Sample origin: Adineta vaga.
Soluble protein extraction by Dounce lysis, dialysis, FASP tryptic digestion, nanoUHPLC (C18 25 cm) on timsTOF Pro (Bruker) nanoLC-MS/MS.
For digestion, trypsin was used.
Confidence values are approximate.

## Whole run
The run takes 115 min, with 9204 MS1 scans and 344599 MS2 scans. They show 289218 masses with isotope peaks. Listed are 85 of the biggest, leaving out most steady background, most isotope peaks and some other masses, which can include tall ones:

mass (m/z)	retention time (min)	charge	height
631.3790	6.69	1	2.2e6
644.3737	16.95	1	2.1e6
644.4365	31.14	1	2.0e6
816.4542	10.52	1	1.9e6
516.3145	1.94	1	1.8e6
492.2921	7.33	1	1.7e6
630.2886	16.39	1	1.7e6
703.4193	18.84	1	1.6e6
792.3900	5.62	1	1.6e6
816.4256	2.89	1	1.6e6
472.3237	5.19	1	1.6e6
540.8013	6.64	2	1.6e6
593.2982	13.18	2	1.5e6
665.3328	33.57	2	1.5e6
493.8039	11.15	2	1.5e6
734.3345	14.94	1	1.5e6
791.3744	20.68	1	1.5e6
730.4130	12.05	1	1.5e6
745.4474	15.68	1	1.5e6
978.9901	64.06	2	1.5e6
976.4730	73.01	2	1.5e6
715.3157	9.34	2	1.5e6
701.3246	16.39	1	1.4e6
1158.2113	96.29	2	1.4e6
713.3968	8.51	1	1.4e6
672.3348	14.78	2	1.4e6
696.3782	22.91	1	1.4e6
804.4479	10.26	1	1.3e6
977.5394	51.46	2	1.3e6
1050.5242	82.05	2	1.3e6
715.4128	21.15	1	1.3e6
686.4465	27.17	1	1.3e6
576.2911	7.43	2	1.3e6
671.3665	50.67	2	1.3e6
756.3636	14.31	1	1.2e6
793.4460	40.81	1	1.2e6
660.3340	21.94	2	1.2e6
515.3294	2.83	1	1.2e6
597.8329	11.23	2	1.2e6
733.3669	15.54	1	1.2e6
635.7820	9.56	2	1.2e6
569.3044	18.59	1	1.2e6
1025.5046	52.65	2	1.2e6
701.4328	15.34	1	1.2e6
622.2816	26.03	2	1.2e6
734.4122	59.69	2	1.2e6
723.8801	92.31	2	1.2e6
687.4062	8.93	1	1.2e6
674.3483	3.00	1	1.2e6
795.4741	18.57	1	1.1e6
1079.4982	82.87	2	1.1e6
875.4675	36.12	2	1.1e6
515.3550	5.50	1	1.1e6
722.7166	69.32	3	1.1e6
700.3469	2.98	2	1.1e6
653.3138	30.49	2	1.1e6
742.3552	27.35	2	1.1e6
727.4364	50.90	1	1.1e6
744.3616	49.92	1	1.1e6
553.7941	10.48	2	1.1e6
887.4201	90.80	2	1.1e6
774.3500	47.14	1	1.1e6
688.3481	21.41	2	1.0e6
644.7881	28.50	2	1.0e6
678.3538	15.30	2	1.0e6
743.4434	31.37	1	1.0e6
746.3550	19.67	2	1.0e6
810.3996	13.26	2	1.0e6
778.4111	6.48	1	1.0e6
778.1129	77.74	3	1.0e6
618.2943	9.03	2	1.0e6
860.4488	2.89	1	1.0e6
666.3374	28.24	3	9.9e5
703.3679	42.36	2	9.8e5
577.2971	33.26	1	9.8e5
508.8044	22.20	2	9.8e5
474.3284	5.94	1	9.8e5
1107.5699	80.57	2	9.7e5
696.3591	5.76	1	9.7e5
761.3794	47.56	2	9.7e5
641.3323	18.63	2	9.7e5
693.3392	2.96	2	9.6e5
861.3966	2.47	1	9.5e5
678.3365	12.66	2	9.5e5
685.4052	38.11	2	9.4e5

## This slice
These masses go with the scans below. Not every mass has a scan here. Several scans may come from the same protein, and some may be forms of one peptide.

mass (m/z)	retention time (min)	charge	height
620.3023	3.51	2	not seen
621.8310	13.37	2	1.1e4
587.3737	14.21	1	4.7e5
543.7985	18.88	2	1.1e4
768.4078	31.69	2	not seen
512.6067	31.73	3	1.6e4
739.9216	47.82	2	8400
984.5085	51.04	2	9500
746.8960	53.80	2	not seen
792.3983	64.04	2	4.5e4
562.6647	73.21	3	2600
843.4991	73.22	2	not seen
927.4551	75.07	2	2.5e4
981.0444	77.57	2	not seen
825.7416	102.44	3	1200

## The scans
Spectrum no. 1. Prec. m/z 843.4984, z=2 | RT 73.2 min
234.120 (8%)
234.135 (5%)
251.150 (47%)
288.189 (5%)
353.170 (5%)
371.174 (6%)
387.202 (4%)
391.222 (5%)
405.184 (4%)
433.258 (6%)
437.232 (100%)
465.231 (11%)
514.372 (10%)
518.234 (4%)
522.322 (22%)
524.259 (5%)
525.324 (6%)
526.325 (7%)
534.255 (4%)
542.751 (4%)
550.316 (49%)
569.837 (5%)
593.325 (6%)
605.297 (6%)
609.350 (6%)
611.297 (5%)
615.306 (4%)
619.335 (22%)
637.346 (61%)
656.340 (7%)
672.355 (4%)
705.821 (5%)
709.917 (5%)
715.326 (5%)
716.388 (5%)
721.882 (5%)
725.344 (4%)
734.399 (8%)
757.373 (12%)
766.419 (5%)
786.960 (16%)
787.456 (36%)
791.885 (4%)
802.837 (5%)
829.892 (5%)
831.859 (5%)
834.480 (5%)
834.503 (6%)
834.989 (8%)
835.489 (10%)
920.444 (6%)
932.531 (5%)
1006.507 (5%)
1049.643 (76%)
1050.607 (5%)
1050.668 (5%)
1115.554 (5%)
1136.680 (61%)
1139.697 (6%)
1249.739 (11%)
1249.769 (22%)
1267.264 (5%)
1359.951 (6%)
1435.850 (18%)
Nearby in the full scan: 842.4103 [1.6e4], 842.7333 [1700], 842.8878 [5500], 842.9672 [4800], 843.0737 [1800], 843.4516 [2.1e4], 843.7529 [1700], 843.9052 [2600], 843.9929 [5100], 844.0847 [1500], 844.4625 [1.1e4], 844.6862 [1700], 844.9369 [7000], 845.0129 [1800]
ID: LHWISPPNNILIIR [99%]
Assignments: {"b3+": 437.232, "y9+": 1049.643, "b5+": 637.346, "y10+": 1136.680, "b4+": 550.316, "b2+": 251.150, "y11+": 1249.769, "b5-H2O+": 619.335, "a4+": 522.322, "y12+": 1435.850, "y13++": 786.960, "precursor-NH3++ isotope": 835.489, "y4+": 514.372, "b6+": 734.399, "precursor-NH3++": 834.989, "a5+": 609.350, "y9++": 525.324, "int(HWIS)": 524.259, "b6-H2O+": 716.388, "y12-NH3++": 709.917, "precursor-H2O++": 834.480, "int(WIS)": 387.202}

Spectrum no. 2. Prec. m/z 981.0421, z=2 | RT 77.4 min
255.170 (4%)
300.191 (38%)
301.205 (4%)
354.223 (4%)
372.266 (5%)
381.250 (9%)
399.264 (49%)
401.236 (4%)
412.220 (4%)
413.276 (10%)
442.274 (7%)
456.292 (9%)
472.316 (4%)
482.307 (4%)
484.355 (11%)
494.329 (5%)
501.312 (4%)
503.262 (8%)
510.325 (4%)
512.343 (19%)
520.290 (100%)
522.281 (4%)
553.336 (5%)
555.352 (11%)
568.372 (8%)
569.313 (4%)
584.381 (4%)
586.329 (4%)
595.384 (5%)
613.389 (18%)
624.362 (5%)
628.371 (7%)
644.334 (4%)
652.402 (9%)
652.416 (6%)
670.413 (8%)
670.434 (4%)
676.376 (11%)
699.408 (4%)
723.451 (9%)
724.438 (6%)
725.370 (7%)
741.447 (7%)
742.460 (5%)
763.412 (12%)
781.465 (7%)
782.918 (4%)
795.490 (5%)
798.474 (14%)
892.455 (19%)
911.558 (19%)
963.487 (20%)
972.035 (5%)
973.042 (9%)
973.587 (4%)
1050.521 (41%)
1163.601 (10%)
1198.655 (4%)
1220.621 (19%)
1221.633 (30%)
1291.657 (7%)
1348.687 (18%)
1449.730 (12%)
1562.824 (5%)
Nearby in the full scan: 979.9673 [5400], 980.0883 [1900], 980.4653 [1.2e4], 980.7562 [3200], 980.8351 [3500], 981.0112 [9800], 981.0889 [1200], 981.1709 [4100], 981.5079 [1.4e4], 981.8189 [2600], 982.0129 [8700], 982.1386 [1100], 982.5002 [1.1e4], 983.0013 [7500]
ID: SVLVLTGAGISAESGVPTFR [99%]
Assignments: {"y4+": 520.290, "b4+": 399.264, "y10+": 1050.521, "b3+": 300.191, "y9+": 963.487, "b10+": 911.558, "b5+": 512.343, "y8+": 892.455, "y12+": 1220.621, "b6+": 613.389, "y14+": 1348.687, "b9+": 798.474, "y7+": 763.412, "y15+": 1449.730, "y6+": 676.376, "y11+": 1163.601, "b7-H2O+": 652.402, "b4-H2O+": 381.250, "b8-H2O+": 723.451, "y4-NH3+": 503.262, "b7+": 670.413, "y15++": 725.370, "y13+": 1291.657, "b8+": 741.447, "y16+": 1562.824, "b5-H2O+": 494.329, "b6-H2O+": 595.384, "precursor-H2O++": 972.035, "b13+": 1198.655}

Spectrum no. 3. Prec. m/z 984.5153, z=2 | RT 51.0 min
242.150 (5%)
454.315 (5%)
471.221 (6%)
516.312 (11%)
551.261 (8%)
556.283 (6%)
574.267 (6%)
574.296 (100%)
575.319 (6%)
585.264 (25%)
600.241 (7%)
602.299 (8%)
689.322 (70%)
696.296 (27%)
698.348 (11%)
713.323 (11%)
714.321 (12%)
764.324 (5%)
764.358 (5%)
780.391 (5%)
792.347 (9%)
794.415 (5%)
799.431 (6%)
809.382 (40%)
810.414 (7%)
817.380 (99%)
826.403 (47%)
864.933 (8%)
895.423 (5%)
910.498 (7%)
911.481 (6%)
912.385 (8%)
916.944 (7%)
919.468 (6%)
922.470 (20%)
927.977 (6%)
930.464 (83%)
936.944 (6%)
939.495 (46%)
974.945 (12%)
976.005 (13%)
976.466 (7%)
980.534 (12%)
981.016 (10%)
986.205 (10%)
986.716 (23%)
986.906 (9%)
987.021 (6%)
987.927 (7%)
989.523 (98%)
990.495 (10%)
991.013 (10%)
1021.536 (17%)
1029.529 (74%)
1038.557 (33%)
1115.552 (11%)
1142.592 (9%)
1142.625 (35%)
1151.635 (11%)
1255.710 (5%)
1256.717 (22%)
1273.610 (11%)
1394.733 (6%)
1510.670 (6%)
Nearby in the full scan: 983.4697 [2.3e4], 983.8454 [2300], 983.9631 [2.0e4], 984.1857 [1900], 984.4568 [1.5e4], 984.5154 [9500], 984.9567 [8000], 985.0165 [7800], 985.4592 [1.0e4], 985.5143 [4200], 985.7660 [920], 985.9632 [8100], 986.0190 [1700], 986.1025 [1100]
ID: IQNNDQLIVIQDPSSQR [99%]
Assignments: {"y5+": 574.296, "y7+": 817.380, "y8+": 930.464, "y9+": 1029.529, "y6+": 689.322, "b7+": 826.403, "b8+": 939.495, "b7-NH3+": 809.382, "y10+": 1142.625, "b9+": 1038.557, "b6-NH3+": 696.296, "b5+": 585.264, "b8-NH3+": 922.470, "b9-NH3+": 1021.536, "precursor-NH3++": 976.005, "b10+": 1151.635, "b6+": 713.323, "b12+": 1394.733, "int(NDQL)": 471.221, "y16++": 927.977, "y16-NH3++": 919.468, "y5-H2O+": 556.283, "b2+": 242.150, "y11+": 1255.710}

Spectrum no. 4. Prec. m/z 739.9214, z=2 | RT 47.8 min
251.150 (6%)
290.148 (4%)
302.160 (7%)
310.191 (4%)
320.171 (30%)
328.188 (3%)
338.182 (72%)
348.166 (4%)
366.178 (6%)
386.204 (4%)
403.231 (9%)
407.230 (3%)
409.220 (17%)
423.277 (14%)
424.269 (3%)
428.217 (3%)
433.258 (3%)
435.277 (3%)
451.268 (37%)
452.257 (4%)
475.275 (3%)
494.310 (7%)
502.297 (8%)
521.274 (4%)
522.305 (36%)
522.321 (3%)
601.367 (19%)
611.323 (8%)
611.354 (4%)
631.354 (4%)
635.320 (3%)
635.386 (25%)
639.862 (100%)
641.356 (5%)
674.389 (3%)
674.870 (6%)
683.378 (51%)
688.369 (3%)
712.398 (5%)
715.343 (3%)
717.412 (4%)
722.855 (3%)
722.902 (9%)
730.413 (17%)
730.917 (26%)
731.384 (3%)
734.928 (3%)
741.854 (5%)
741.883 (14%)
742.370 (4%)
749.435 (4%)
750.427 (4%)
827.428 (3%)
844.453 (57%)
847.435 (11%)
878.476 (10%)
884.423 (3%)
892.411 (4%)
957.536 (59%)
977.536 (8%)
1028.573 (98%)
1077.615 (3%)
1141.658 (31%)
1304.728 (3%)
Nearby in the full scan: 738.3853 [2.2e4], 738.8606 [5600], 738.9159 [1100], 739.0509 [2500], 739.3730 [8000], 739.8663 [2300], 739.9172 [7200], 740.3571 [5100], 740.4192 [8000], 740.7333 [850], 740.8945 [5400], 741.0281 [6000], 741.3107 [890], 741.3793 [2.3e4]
ID: ISHLALNEVVIDR [99%]
Assignments: {"y11++": 639.862, "y9+": 1028.573, "b3+": 338.182, "y8+": 957.536, "y7+": 844.453, "y12++": 683.378, "b4+": 451.268, "b5+": 522.305, "y10+": 1141.658, "b3-H2O+": 320.171, "precursor-H2O++": 730.917, "b6+": 635.386, "y5+": 601.367, "y6+": 730.413, "int(SHLA)": 409.220, "b8+": 878.476, "y3+": 403.231, "y4+": 502.297, "b9+": 977.536, "a5+": 494.310, "y12-NH3++": 674.870, "int(HL)": 251.150, "y6-H2O+": 712.398, "y3-NH3+": 386.204, "y2+": 290.148, "b7+": 749.435, "y11-NH3++": 631.354, "a3+": 310.191, "b12+": 1304.728, "int(ALNE)": 428.217, "int(EVV)": 328.188, "b4-H2O+": 433.258, "y7-NH3+": 827.428}

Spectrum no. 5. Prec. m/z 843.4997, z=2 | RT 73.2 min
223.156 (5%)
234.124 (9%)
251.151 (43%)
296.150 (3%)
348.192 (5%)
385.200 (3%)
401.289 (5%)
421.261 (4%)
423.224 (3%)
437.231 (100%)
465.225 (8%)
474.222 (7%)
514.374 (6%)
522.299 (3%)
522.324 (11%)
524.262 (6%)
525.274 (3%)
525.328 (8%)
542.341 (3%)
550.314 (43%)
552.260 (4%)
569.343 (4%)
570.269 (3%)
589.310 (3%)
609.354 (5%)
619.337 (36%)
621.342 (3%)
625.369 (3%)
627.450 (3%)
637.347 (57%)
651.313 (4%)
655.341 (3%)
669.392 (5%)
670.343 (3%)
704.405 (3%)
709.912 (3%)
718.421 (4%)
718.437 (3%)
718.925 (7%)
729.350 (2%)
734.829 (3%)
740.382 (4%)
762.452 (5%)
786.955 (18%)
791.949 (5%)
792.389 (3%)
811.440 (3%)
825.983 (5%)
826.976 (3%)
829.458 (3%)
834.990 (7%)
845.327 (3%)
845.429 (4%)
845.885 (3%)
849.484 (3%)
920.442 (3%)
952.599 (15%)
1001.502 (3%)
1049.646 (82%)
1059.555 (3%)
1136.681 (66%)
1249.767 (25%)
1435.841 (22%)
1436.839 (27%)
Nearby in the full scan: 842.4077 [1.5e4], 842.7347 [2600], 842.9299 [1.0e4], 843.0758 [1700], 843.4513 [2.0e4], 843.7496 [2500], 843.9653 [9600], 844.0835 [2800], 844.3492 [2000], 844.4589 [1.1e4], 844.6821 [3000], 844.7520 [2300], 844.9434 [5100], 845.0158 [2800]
Same precursor as scan 1 and at about the same time. Recurring here: that scan's b5+, y4+, y9+, y9++, y10+, y11+, y12+ and y13++.
ID: LHWISPPNNILIIR [99%]
Assignments: {"b3+": 437.231, "y9+": 1049.646, "y10+": 1136.681, "b5+": 637.347, "b4+": 550.314, "b2+": 251.151, "b5-H2O+": 619.337, "y12+ isotope": 1436.839, "y11+": 1249.767, "y12+": 1435.841, "y13++": 786.955, "y8+": 952.599, "y9++": 525.328, "precursor-NH3++": 834.990, "y4+": 514.374, "int(HWIS)": 524.262, "y3+": 401.289, "a5+": 609.354, "a2+": 223.156, "y12++": 718.421, "b9+": 1059.555, "y12-NH3++": 709.912, "y5+": 627.450}

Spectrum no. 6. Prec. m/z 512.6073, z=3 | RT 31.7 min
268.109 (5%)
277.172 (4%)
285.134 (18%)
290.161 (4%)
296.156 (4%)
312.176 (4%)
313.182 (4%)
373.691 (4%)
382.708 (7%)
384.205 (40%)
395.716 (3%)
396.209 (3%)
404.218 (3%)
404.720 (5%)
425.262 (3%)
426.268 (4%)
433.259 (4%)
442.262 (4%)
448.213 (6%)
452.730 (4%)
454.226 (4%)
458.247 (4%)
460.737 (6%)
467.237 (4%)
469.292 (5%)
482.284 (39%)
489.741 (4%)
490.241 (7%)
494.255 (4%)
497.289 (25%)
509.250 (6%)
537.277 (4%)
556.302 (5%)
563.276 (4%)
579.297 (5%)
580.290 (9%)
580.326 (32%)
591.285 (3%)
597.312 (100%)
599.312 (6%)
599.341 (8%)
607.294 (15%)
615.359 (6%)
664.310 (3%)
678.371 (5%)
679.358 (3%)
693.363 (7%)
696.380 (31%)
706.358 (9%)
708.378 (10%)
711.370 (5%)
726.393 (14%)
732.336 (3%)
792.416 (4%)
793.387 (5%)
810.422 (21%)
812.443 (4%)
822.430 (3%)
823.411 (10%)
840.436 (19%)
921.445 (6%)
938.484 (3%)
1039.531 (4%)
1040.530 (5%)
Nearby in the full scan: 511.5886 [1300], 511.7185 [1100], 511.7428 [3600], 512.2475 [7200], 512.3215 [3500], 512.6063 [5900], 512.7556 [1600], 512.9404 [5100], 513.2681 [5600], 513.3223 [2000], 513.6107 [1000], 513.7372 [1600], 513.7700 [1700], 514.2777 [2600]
ID: FHVITQNVDGLHR [99%]
Assignments: {"y5+": 597.312, "b3+": 384.205, "y4+": 482.284, "b5-H2O+": 580.326, "y6+": 696.380, "b4+": 497.289, "y7+": 810.422, "b7+": 840.436, "b2+": 285.134, "b6+": 726.393, "b6-H2O+": 708.378, "b7-NH3+": 823.411, "y5-NH3+": 580.290, "y8-H2O++": 460.737, "y6-H2O+": 678.371, "a4+": 469.292, "y5-H2O+": 579.297, "y7-H2O+": 792.416, "y2+": 312.176, "y9+": 1039.531, "a7+": 812.443, "y8+": 938.484, "y3+": 425.262, "y6-NH3+": 679.358, "b7-H2O+": 822.430}

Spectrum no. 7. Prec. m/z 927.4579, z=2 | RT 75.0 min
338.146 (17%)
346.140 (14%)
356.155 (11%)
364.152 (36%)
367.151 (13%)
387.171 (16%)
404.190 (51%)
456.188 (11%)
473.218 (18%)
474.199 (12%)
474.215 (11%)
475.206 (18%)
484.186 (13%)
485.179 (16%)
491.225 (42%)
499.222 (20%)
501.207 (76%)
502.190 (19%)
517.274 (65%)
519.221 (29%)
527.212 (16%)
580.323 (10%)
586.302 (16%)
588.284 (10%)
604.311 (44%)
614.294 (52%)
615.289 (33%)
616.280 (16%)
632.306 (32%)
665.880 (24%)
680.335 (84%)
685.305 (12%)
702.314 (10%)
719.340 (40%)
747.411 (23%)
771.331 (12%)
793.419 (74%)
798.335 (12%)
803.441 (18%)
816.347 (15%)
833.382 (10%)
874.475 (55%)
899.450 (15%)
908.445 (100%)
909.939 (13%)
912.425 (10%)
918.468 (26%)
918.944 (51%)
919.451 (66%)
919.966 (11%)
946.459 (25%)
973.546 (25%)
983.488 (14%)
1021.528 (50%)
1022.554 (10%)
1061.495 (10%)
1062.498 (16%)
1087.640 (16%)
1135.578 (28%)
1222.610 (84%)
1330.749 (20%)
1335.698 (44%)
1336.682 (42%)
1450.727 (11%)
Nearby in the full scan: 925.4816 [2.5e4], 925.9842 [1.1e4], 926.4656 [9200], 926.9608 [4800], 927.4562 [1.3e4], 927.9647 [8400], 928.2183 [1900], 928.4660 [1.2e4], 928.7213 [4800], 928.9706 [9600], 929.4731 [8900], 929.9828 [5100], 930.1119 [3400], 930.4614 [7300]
ID: GPNSYLSNLDLYINDR [99%]
Assignments: {"y7+": 908.445, "y10+": 1222.610, "y5+": 680.335, "b5-H2O+": 501.207, "y6+": 793.419, "precursor-NH3++ isotope": 919.451, "y4+": 517.274, "b6-H2O+": 614.294, "y3+": 404.190, "precursor-NH3++": 918.944, "y8+": 1021.528, "y11+": 1335.698, "a6+": 604.311, "a5+": 491.225, "b7+": 719.340, "b6+": 632.306, "b5+": 519.221, "y9+": 1135.578, "a9+": 918.468, "b9+": 946.459, "b5-NH3+": 502.190, "b4-H2O+": 338.146, "b8-NH3+": 816.347, "b13+": 1450.727, "b4+": 356.155, "b10+": 1061.495, "b7-NH3+": 702.314, "b8+": 833.382}

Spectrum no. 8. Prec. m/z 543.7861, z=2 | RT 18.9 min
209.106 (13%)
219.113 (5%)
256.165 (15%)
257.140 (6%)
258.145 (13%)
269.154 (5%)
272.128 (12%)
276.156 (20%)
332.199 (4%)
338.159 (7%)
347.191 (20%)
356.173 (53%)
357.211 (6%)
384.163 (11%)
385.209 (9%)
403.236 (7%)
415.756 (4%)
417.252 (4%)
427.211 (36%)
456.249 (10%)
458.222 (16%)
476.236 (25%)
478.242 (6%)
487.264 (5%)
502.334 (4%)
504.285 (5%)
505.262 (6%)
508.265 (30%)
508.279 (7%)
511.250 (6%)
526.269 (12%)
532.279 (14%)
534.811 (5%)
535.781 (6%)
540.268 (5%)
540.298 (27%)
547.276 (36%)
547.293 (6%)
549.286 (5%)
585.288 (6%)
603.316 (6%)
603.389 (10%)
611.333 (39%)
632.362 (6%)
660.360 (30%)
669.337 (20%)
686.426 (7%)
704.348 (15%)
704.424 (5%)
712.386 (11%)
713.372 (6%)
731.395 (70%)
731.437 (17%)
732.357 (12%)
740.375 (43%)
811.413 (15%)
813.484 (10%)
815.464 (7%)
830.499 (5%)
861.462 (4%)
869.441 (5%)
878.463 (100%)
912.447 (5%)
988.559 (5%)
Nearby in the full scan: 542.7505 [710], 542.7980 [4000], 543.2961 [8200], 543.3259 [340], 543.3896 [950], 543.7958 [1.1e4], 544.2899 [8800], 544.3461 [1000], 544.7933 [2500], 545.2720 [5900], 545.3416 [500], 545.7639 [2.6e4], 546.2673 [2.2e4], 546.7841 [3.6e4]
ID: AHFALAEAEK [99%]
Assignments: {"y8+": 878.463, "y7+": 731.395, "b3+": 356.173, "b7+": 740.375, "b6+": 611.333, "b4+": 427.211, "y5+": 547.276, "y6+": 660.360, "y9++": 508.265, "b5+": 540.298, "y4+": 476.236, "y2+": 276.156, "y3+": 347.191, "y4-H2O+": 458.222, "int(ALA)": 256.165, "b8+": 811.413, "y2-H2O+": 258.145, "b2+": 209.106, "a7+": 712.386, "int(ALAE)": 385.209, "int(FALA)": 403.236, "b3-H2O+": 338.159, "int(FA)": 219.113, "int(FAL)": 332.199}

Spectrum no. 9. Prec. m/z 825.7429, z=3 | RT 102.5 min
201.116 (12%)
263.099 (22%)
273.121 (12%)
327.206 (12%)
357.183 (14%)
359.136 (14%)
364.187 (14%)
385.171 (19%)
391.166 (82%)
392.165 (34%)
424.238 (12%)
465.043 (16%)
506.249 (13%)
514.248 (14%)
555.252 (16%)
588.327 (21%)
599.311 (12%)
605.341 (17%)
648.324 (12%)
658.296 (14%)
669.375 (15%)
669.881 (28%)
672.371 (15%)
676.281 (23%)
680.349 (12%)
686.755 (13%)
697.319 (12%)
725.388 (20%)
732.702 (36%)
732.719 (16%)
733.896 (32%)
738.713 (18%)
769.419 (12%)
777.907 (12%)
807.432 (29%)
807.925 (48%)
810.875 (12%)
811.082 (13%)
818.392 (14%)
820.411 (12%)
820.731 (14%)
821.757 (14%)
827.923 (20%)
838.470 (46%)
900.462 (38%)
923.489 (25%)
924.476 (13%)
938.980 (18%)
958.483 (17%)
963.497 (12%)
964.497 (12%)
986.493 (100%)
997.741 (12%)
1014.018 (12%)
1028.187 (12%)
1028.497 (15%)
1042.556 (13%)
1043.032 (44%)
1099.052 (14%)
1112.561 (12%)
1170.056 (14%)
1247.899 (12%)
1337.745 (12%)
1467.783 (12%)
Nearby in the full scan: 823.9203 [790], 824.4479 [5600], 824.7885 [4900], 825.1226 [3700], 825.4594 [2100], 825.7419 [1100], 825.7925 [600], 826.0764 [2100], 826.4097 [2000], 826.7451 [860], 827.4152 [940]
ID: FDQLGDWFESLADILHWNLR [99%]
Assignments: {"y16++": 986.493, "b3+": 391.166, "y6+": 838.470, "y17++": 1043.032, "y14++": 900.462, "y12++": 733.896, "y13++": 807.432, "b6+": 676.281, "b2+": 263.099, "y4+": 588.327, "y5+": 725.388, "y11++": 669.375, "b17-H2O++": 1028.497, "int(GDW)": 359.136, "b6-H2O+": 658.296, "y11+": 1337.745}

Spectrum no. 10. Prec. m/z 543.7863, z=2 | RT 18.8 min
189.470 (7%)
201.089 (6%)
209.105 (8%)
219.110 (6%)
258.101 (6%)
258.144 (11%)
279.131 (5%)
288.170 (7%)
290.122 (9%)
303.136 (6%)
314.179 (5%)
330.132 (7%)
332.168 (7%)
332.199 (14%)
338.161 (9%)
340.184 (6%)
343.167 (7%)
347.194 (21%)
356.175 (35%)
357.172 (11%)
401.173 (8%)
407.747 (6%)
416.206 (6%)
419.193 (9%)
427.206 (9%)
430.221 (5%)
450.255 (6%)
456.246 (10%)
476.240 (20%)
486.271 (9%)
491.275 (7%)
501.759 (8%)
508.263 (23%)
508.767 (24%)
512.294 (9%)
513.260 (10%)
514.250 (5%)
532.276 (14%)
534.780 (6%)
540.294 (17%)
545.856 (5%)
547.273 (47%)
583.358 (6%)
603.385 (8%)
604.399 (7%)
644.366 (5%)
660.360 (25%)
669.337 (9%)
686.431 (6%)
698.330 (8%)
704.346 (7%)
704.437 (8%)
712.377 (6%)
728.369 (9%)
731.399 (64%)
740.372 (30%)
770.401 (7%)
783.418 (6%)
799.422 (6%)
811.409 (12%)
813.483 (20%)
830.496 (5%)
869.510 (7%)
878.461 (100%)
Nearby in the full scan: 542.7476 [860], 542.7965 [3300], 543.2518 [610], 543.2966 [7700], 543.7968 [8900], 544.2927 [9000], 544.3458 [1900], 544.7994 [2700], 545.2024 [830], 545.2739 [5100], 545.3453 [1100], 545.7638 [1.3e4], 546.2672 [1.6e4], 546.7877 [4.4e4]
Same precursor as scan 8 and at about the same time. The peaks in common include scan 8's b8+, y3+, y4+, y5+, y6+, y7+, y8+ and y9++.
ID: AHFALAEAEK [99%]
Assignments: {"y8+": 878.461, "y7+": 731.399, "y5+": 547.273, "b3+": 356.175, "b7+": 740.372, "y6+": 660.360, "y9++ isotope": 508.767, "y9++": 508.263, "y3+": 347.194, "y4+": 476.240, "b5+": 540.294, "int(FAL)": 332.199, "b8+": 811.409, "y2-H2O+": 258.144, "b4+": 427.206, "b3-H2O+": 338.161, "b2+": 209.105, "int(EAE)": 330.132, "a7+": 712.377, "int(AE)": 201.089, "precursor-H2O++": 534.780, "a8+": 783.418}

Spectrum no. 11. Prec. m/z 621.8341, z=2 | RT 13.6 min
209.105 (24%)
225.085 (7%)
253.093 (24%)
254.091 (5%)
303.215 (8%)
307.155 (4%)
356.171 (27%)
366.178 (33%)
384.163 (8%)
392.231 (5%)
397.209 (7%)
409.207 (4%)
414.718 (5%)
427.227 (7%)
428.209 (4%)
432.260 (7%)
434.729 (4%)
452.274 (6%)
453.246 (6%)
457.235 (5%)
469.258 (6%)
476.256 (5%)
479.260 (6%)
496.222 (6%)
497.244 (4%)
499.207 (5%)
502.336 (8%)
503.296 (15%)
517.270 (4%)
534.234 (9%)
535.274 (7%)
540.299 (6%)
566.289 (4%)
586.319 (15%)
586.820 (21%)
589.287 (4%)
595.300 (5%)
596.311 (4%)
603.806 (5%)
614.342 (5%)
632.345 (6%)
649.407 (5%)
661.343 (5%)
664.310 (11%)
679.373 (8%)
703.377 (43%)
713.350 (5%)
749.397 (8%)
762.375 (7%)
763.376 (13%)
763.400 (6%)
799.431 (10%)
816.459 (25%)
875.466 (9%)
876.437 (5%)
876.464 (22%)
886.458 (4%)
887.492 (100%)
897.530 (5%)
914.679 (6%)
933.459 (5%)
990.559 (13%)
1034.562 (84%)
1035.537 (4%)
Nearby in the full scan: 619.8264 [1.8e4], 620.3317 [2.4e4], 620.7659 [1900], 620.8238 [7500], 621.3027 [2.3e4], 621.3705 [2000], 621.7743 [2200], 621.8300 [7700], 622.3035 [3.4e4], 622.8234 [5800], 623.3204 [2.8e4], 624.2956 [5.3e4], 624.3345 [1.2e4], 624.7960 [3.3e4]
Compared with scan 10, the neutral mass is about 156.10 Da heavier. Shared peaks include scan 10's b2+, b3+ and b5+. Shifted by that mass: scan 10's y3+ to 503.296 (y4+ here), y4+ to 632.345 (y5+ here), y5+ to 703.377 (y6+ here), y6+ to 816.459 (y7+ here), y7+ to 887.492 (y8+ here).
ID: AHFALAEAEKR [99%]
Assignments: {"y8+": 887.492, "y9+": 1034.562, "y6+": 703.377, "b3+": 356.171, "y7+": 816.459, "b2+": 209.105, "y10++ isotope": 586.820, "y10++": 586.319, "y4+": 503.296, "y7-NH3+": 799.431, "y2+": 303.215, "b8-H2O++": 397.209, "y3+": 432.260, "b5+": 540.299, "y5+": 632.345, "int(HFAL)": 469.258, "b4-H2O+": 409.207}

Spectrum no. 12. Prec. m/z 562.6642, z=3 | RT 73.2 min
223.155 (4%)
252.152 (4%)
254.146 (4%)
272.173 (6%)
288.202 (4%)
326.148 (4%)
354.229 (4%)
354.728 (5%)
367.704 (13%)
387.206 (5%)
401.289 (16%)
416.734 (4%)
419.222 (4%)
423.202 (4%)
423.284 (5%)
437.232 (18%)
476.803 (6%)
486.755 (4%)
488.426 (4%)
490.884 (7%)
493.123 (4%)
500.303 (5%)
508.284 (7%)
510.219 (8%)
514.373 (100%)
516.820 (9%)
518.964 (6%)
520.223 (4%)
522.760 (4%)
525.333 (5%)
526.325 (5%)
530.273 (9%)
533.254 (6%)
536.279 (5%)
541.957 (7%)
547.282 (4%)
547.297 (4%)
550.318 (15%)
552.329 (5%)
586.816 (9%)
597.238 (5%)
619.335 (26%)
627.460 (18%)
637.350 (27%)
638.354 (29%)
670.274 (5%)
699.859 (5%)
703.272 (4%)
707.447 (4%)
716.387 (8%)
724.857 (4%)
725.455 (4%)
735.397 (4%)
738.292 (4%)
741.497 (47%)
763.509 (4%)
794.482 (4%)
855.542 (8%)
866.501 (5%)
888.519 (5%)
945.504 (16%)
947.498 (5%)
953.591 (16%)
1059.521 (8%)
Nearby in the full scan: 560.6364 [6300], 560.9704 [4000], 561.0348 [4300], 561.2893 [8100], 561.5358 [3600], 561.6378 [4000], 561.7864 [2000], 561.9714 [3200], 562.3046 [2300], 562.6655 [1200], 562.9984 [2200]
Same neutral mass as scan 1, at another charge and at about the same time. Recurring here: scan 1's b3+, b4+, b5+, y4+ and y9++.
ID: LHWISPPNNILIIR [99%]
Assignments: {"y4+": 514.373, "y6+": 741.497, "b5+": 637.350, "b5-H2O+": 619.335, "y5+": 627.460, "b3+": 437.232, "y3+": 401.289, "b8+": 945.504, "b4+": 550.318, "b6++": 367.704, "b9++": 530.273, "b10++": 586.816, "y9-NH3++": 516.820, "b9+": 1059.521, "b6-H2O+": 716.387, "y7+": 855.542, "y8++": 476.803, "y9++": 525.333, "int(WIS)": 387.206, "int(PNN)": 326.148, "a2+": 223.155, "int(PPNN)": 423.202, "y2+": 288.202, "b3-H2O+": 419.222}

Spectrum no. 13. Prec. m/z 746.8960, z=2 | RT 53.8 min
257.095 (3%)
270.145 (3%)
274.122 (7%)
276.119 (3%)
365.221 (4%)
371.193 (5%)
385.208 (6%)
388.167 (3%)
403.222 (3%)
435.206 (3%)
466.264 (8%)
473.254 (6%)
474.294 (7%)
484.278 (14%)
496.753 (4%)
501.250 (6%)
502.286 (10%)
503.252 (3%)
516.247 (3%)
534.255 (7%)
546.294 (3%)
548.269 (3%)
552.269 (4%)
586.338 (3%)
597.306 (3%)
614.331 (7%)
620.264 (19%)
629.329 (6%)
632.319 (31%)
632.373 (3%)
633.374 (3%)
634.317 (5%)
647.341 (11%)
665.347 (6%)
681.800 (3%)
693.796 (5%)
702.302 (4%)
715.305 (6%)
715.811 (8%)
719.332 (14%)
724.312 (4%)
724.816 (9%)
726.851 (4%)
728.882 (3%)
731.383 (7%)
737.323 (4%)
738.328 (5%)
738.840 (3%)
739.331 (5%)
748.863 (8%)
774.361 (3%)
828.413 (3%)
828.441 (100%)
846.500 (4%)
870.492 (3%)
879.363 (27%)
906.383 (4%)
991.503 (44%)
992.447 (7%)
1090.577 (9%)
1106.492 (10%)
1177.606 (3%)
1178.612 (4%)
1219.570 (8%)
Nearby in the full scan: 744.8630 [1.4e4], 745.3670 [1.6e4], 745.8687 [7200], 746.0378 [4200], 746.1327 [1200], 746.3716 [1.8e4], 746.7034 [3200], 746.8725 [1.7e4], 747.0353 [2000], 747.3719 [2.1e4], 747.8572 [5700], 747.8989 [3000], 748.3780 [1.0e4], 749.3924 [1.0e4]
ID: ITTSVYPVPSIC(+57.02)R [99%]
Assignments: {"y7+": 828.441, "y8+": 991.503, "y5+": 632.319, "b5-H2O+": 484.278, "b6-H2O+": 647.341, "b5+": 502.286, "y9+": 1090.577, "a5+": 474.294, "y6+": 731.383, "b4-H2O+": 385.208, "b6+": 665.347, "y10+ isotope": 1178.612, "y10+": 1177.606, "b4+": 403.222}
Probable co-eluting peptide: LC(+57.02)LNIC(+57.02)VGESGDR/2 at m/z 746.85, with b2+ 274.122, b4+ 501.250, b5+ 614.331, y6+ 620.264, y7+ 719.332, b6+ 774.361, y8+ 879.363, y9+ 992.447, y10+ 1106.492, y11+ 1219.570

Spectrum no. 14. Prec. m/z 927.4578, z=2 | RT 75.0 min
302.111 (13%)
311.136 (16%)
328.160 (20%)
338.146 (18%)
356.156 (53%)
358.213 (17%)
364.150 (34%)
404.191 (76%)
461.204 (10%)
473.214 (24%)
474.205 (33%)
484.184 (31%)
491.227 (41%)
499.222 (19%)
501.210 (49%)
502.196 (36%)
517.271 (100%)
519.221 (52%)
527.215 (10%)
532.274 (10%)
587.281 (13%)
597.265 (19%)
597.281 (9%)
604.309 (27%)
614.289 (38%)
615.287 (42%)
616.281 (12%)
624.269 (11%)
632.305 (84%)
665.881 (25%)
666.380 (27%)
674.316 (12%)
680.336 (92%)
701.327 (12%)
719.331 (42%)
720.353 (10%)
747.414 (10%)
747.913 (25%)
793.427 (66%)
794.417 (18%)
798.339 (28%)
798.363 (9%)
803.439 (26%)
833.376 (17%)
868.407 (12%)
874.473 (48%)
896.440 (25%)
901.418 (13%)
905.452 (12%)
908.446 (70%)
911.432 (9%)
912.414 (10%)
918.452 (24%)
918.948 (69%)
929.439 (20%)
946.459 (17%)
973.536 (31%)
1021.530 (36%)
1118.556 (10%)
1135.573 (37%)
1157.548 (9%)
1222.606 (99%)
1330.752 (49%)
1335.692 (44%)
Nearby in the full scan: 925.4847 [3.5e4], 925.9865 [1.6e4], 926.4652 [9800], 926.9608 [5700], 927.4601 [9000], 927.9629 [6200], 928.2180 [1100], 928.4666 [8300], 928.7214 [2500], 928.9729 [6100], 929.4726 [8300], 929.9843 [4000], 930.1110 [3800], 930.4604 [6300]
The same precursor as scan 7 and at about the same time. Shared peaks include that scan's y4+, y5+, y6+, y7+, y8+, y9+, y10+ and y11+.
ID: GPNSYLSNLDLYINDR [99%]
Assignments: {"y4+": 517.271, "y10+": 1222.606, "y5+": 680.336, "b6+": 632.305, "y3+": 404.191, "y7+": 908.446, "precursor-NH3++": 918.948, "y6+": 793.427, "b4+": 356.156, "b5+": 519.221, "b5-H2O+": 501.210, "y11+": 1335.692, "b7+": 719.331, "a5+": 491.227, "b6-H2O+": 614.289, "y9+": 1135.573, "y8+": 1021.530, "b5-NH3+": 502.196, "a6+": 604.309, "precursor-H2O++": 918.452, "a4+": 328.160, "b9-NH3+": 929.439, "b4-H2O+": 338.146, "b9+": 946.459, "b8+": 833.376, "b7-H2O+": 701.327, "y9-NH3+": 1118.556, "b11-NH3+": 1157.548}

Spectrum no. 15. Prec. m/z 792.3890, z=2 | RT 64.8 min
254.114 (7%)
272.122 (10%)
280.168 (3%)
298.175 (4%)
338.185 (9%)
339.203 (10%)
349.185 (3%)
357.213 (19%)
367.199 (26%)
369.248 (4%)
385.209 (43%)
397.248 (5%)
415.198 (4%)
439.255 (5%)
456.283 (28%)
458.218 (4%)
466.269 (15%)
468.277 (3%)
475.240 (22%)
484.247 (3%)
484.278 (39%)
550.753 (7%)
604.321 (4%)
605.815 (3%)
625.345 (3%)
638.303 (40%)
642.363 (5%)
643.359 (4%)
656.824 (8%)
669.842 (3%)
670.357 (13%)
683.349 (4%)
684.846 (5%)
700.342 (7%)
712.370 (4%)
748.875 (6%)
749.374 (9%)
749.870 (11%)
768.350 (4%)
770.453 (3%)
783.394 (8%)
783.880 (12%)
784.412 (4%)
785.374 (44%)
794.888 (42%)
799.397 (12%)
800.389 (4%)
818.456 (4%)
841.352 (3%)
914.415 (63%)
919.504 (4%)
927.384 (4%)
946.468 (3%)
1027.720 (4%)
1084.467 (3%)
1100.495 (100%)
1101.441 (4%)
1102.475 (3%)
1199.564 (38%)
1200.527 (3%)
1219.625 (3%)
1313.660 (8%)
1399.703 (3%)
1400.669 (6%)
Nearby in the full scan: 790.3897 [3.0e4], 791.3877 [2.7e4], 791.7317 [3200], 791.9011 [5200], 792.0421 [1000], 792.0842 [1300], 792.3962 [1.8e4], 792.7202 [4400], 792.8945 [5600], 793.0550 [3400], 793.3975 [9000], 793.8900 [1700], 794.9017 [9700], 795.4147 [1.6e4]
ID: SPSLVWEFYHYR [99%]
Assignments: {"y7+": 1100.495, "y6+": 914.415, "y5+": 785.374, "b4+": 385.209, "y4+": 638.303, "b5+": 484.278, "y8+": 1199.564, "a5+": 456.283, "b4-H2O+": 367.199, "y3+": 475.240, "a4+": 357.213, "b5-H2O+": 466.269, "b6+": 670.357, "precursor-NH3++": 783.880, "b7+": 799.397, "y11++ 2nd isotope": 749.870, "b3+": 272.122, "y11++ isotope": 749.374, "y2+": 338.185, "y9++": 656.824, "y7++": 550.753, "y10++": 700.342, "b3-H2O+": 254.114, "y11++": 748.875, "a6+": 642.363, "y3-NH3+": 458.218, "int(PSL)": 298.175, "int(VWE)": 415.198, "int(PSLVWE)": 712.370, "y5-NH3+": 768.350, "int(PSL-H2O)": 280.168, "b8+": 946.468}

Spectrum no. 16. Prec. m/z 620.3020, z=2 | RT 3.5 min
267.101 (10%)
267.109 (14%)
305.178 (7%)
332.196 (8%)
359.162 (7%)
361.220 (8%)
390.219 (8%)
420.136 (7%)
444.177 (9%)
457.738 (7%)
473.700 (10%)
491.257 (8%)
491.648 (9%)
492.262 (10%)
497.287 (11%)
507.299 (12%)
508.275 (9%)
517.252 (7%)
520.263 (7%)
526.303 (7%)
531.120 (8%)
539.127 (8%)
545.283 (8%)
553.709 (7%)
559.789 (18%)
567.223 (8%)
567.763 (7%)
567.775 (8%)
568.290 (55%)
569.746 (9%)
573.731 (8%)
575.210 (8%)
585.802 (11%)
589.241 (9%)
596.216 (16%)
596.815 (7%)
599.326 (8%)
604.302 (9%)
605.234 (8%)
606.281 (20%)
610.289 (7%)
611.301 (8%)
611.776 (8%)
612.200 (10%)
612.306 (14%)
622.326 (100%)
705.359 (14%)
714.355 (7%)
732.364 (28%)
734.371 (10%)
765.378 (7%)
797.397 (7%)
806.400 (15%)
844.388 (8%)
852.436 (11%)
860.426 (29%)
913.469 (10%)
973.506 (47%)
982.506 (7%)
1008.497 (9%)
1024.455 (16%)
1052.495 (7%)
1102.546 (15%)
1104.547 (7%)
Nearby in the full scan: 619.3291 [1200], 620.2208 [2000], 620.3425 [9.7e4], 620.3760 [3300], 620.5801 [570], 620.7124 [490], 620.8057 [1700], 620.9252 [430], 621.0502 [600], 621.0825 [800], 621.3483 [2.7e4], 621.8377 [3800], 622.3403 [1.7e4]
ID: HELQQQDSVR [90%]
Assignments: {"y8+": 973.506, "y7+": 860.426, "y6+": 732.364, "y9+": 1102.546, "b2+": 267.109, "y5+": 604.302, "y3+": 361.220, "precursor-H2O++": 611.301, "y6-H2O+": 714.355}

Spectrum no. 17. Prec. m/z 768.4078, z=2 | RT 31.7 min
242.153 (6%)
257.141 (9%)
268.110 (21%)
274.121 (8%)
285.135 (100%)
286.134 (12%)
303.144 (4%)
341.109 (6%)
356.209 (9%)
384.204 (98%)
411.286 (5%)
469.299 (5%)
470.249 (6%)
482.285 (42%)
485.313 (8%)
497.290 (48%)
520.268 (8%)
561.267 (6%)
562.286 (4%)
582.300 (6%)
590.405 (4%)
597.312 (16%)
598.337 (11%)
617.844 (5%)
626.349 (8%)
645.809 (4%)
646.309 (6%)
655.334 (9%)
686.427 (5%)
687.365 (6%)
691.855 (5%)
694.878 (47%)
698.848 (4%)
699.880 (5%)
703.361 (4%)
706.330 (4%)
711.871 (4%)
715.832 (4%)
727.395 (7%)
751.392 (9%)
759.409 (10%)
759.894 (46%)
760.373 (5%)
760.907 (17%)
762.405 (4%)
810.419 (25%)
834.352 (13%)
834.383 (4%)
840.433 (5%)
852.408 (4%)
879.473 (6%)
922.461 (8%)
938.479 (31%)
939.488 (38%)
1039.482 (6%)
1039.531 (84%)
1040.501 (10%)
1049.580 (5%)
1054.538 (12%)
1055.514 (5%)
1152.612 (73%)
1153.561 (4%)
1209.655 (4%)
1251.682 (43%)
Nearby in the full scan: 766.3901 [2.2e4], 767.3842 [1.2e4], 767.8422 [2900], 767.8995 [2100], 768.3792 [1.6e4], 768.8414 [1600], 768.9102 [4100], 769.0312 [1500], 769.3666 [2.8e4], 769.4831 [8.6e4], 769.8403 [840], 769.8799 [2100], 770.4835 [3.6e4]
Same neutral mass as scan 6, in a different charge state and at about the same time. Shared peaks include that scan's b3+, b4+, b7+, y4+, y5+, y7+, y8+ and y9+.
ID: FHVITQNVDGLHR [99%]
Assignments: {"b2+": 285.135, "b3+": 384.204, "y9+": 1039.531, "y10+": 1152.612, "b4+": 497.290, "y12++": 694.878, "precursor-NH3++": 759.894, "y11+": 1251.682, "y4+": 482.285, "y8+": 938.479, "y7+": 810.419, "y5+": 597.312, "b9+": 1054.538, "b5+": 598.337, "precursor-H2O++": 759.409, "a3+": 356.209, "a2+": 257.141, "y11++": 626.349, "y9++": 520.268, "b8++": 470.249, "b7+": 840.433}

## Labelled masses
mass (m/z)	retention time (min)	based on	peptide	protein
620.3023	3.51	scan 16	HELQQQDSVR	NAD(+) kinase (A0A816AHT6)
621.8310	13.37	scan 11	AHFALAEAEKR	NAD-dependent protein deacylase (A0A815LHU9)
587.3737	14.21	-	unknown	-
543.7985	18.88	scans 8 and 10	AHFALAEAEK	NAD-dependent protein deacylase (A0A815LHU9)
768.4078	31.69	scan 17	FHVITQNVDGLHR	NAD-dependent protein deacylase (A0A815LHU9)
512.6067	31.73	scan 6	FHVITQNVDGLHR	NAD-dependent protein deacylase (A0A815LHU9)
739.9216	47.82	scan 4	ISHLALNEVVIDR	NAD(+) kinase (A0A816AHT6)
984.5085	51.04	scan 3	IQNNDQLIVIQDPSSQR	NAD(+) kinase (A0A816AHT6)
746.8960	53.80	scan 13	ITTSVYPVPSIC(+57.02)R	NAD(+) kinase (A0A816AHT6)
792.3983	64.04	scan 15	SPSLVWEFYHYR	NAD-dependent protein deacylase (A0A815LHU9)
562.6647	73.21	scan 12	LHWISPPNNILIIR	NAD(+) kinase (A0A816AHT6)
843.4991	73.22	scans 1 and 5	LHWISPPNNILIIR	NAD(+) kinase (A0A816AHT6)
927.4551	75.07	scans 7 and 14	GPNSYLSNLDLYINDR	NAD(+) kinase (A0A816AHT6)
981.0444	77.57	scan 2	SVLVLTGAGISAESGVPTFR	NAD-dependent protein deacylase (A0A815LHU9)
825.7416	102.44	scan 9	FDQLGDWFESLADILHWNLR	NAD(+) kinase (A0A816AHT6)

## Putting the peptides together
- Scans 1, 3, 4, 5, 7, 9, 12, 13, 14 and 16: 7 peptides of NAD(+) kinase (XAT740_LOCUS47081, A0A816AHT6, Adineta ricciae). These scans cover residues 131-161, 329-357 and 439-481 of its 514 residues.
- Scans 2, 6, 8, 10, 11, 15 and 17: 5 peptides of NAD-dependent protein deacylase (EDS130_LOCUS36248, A0A815LHU9, Adineta ricciae). These scans cover residues 21-40, 63-74, 86-96 and 104-116 of its 272 residues.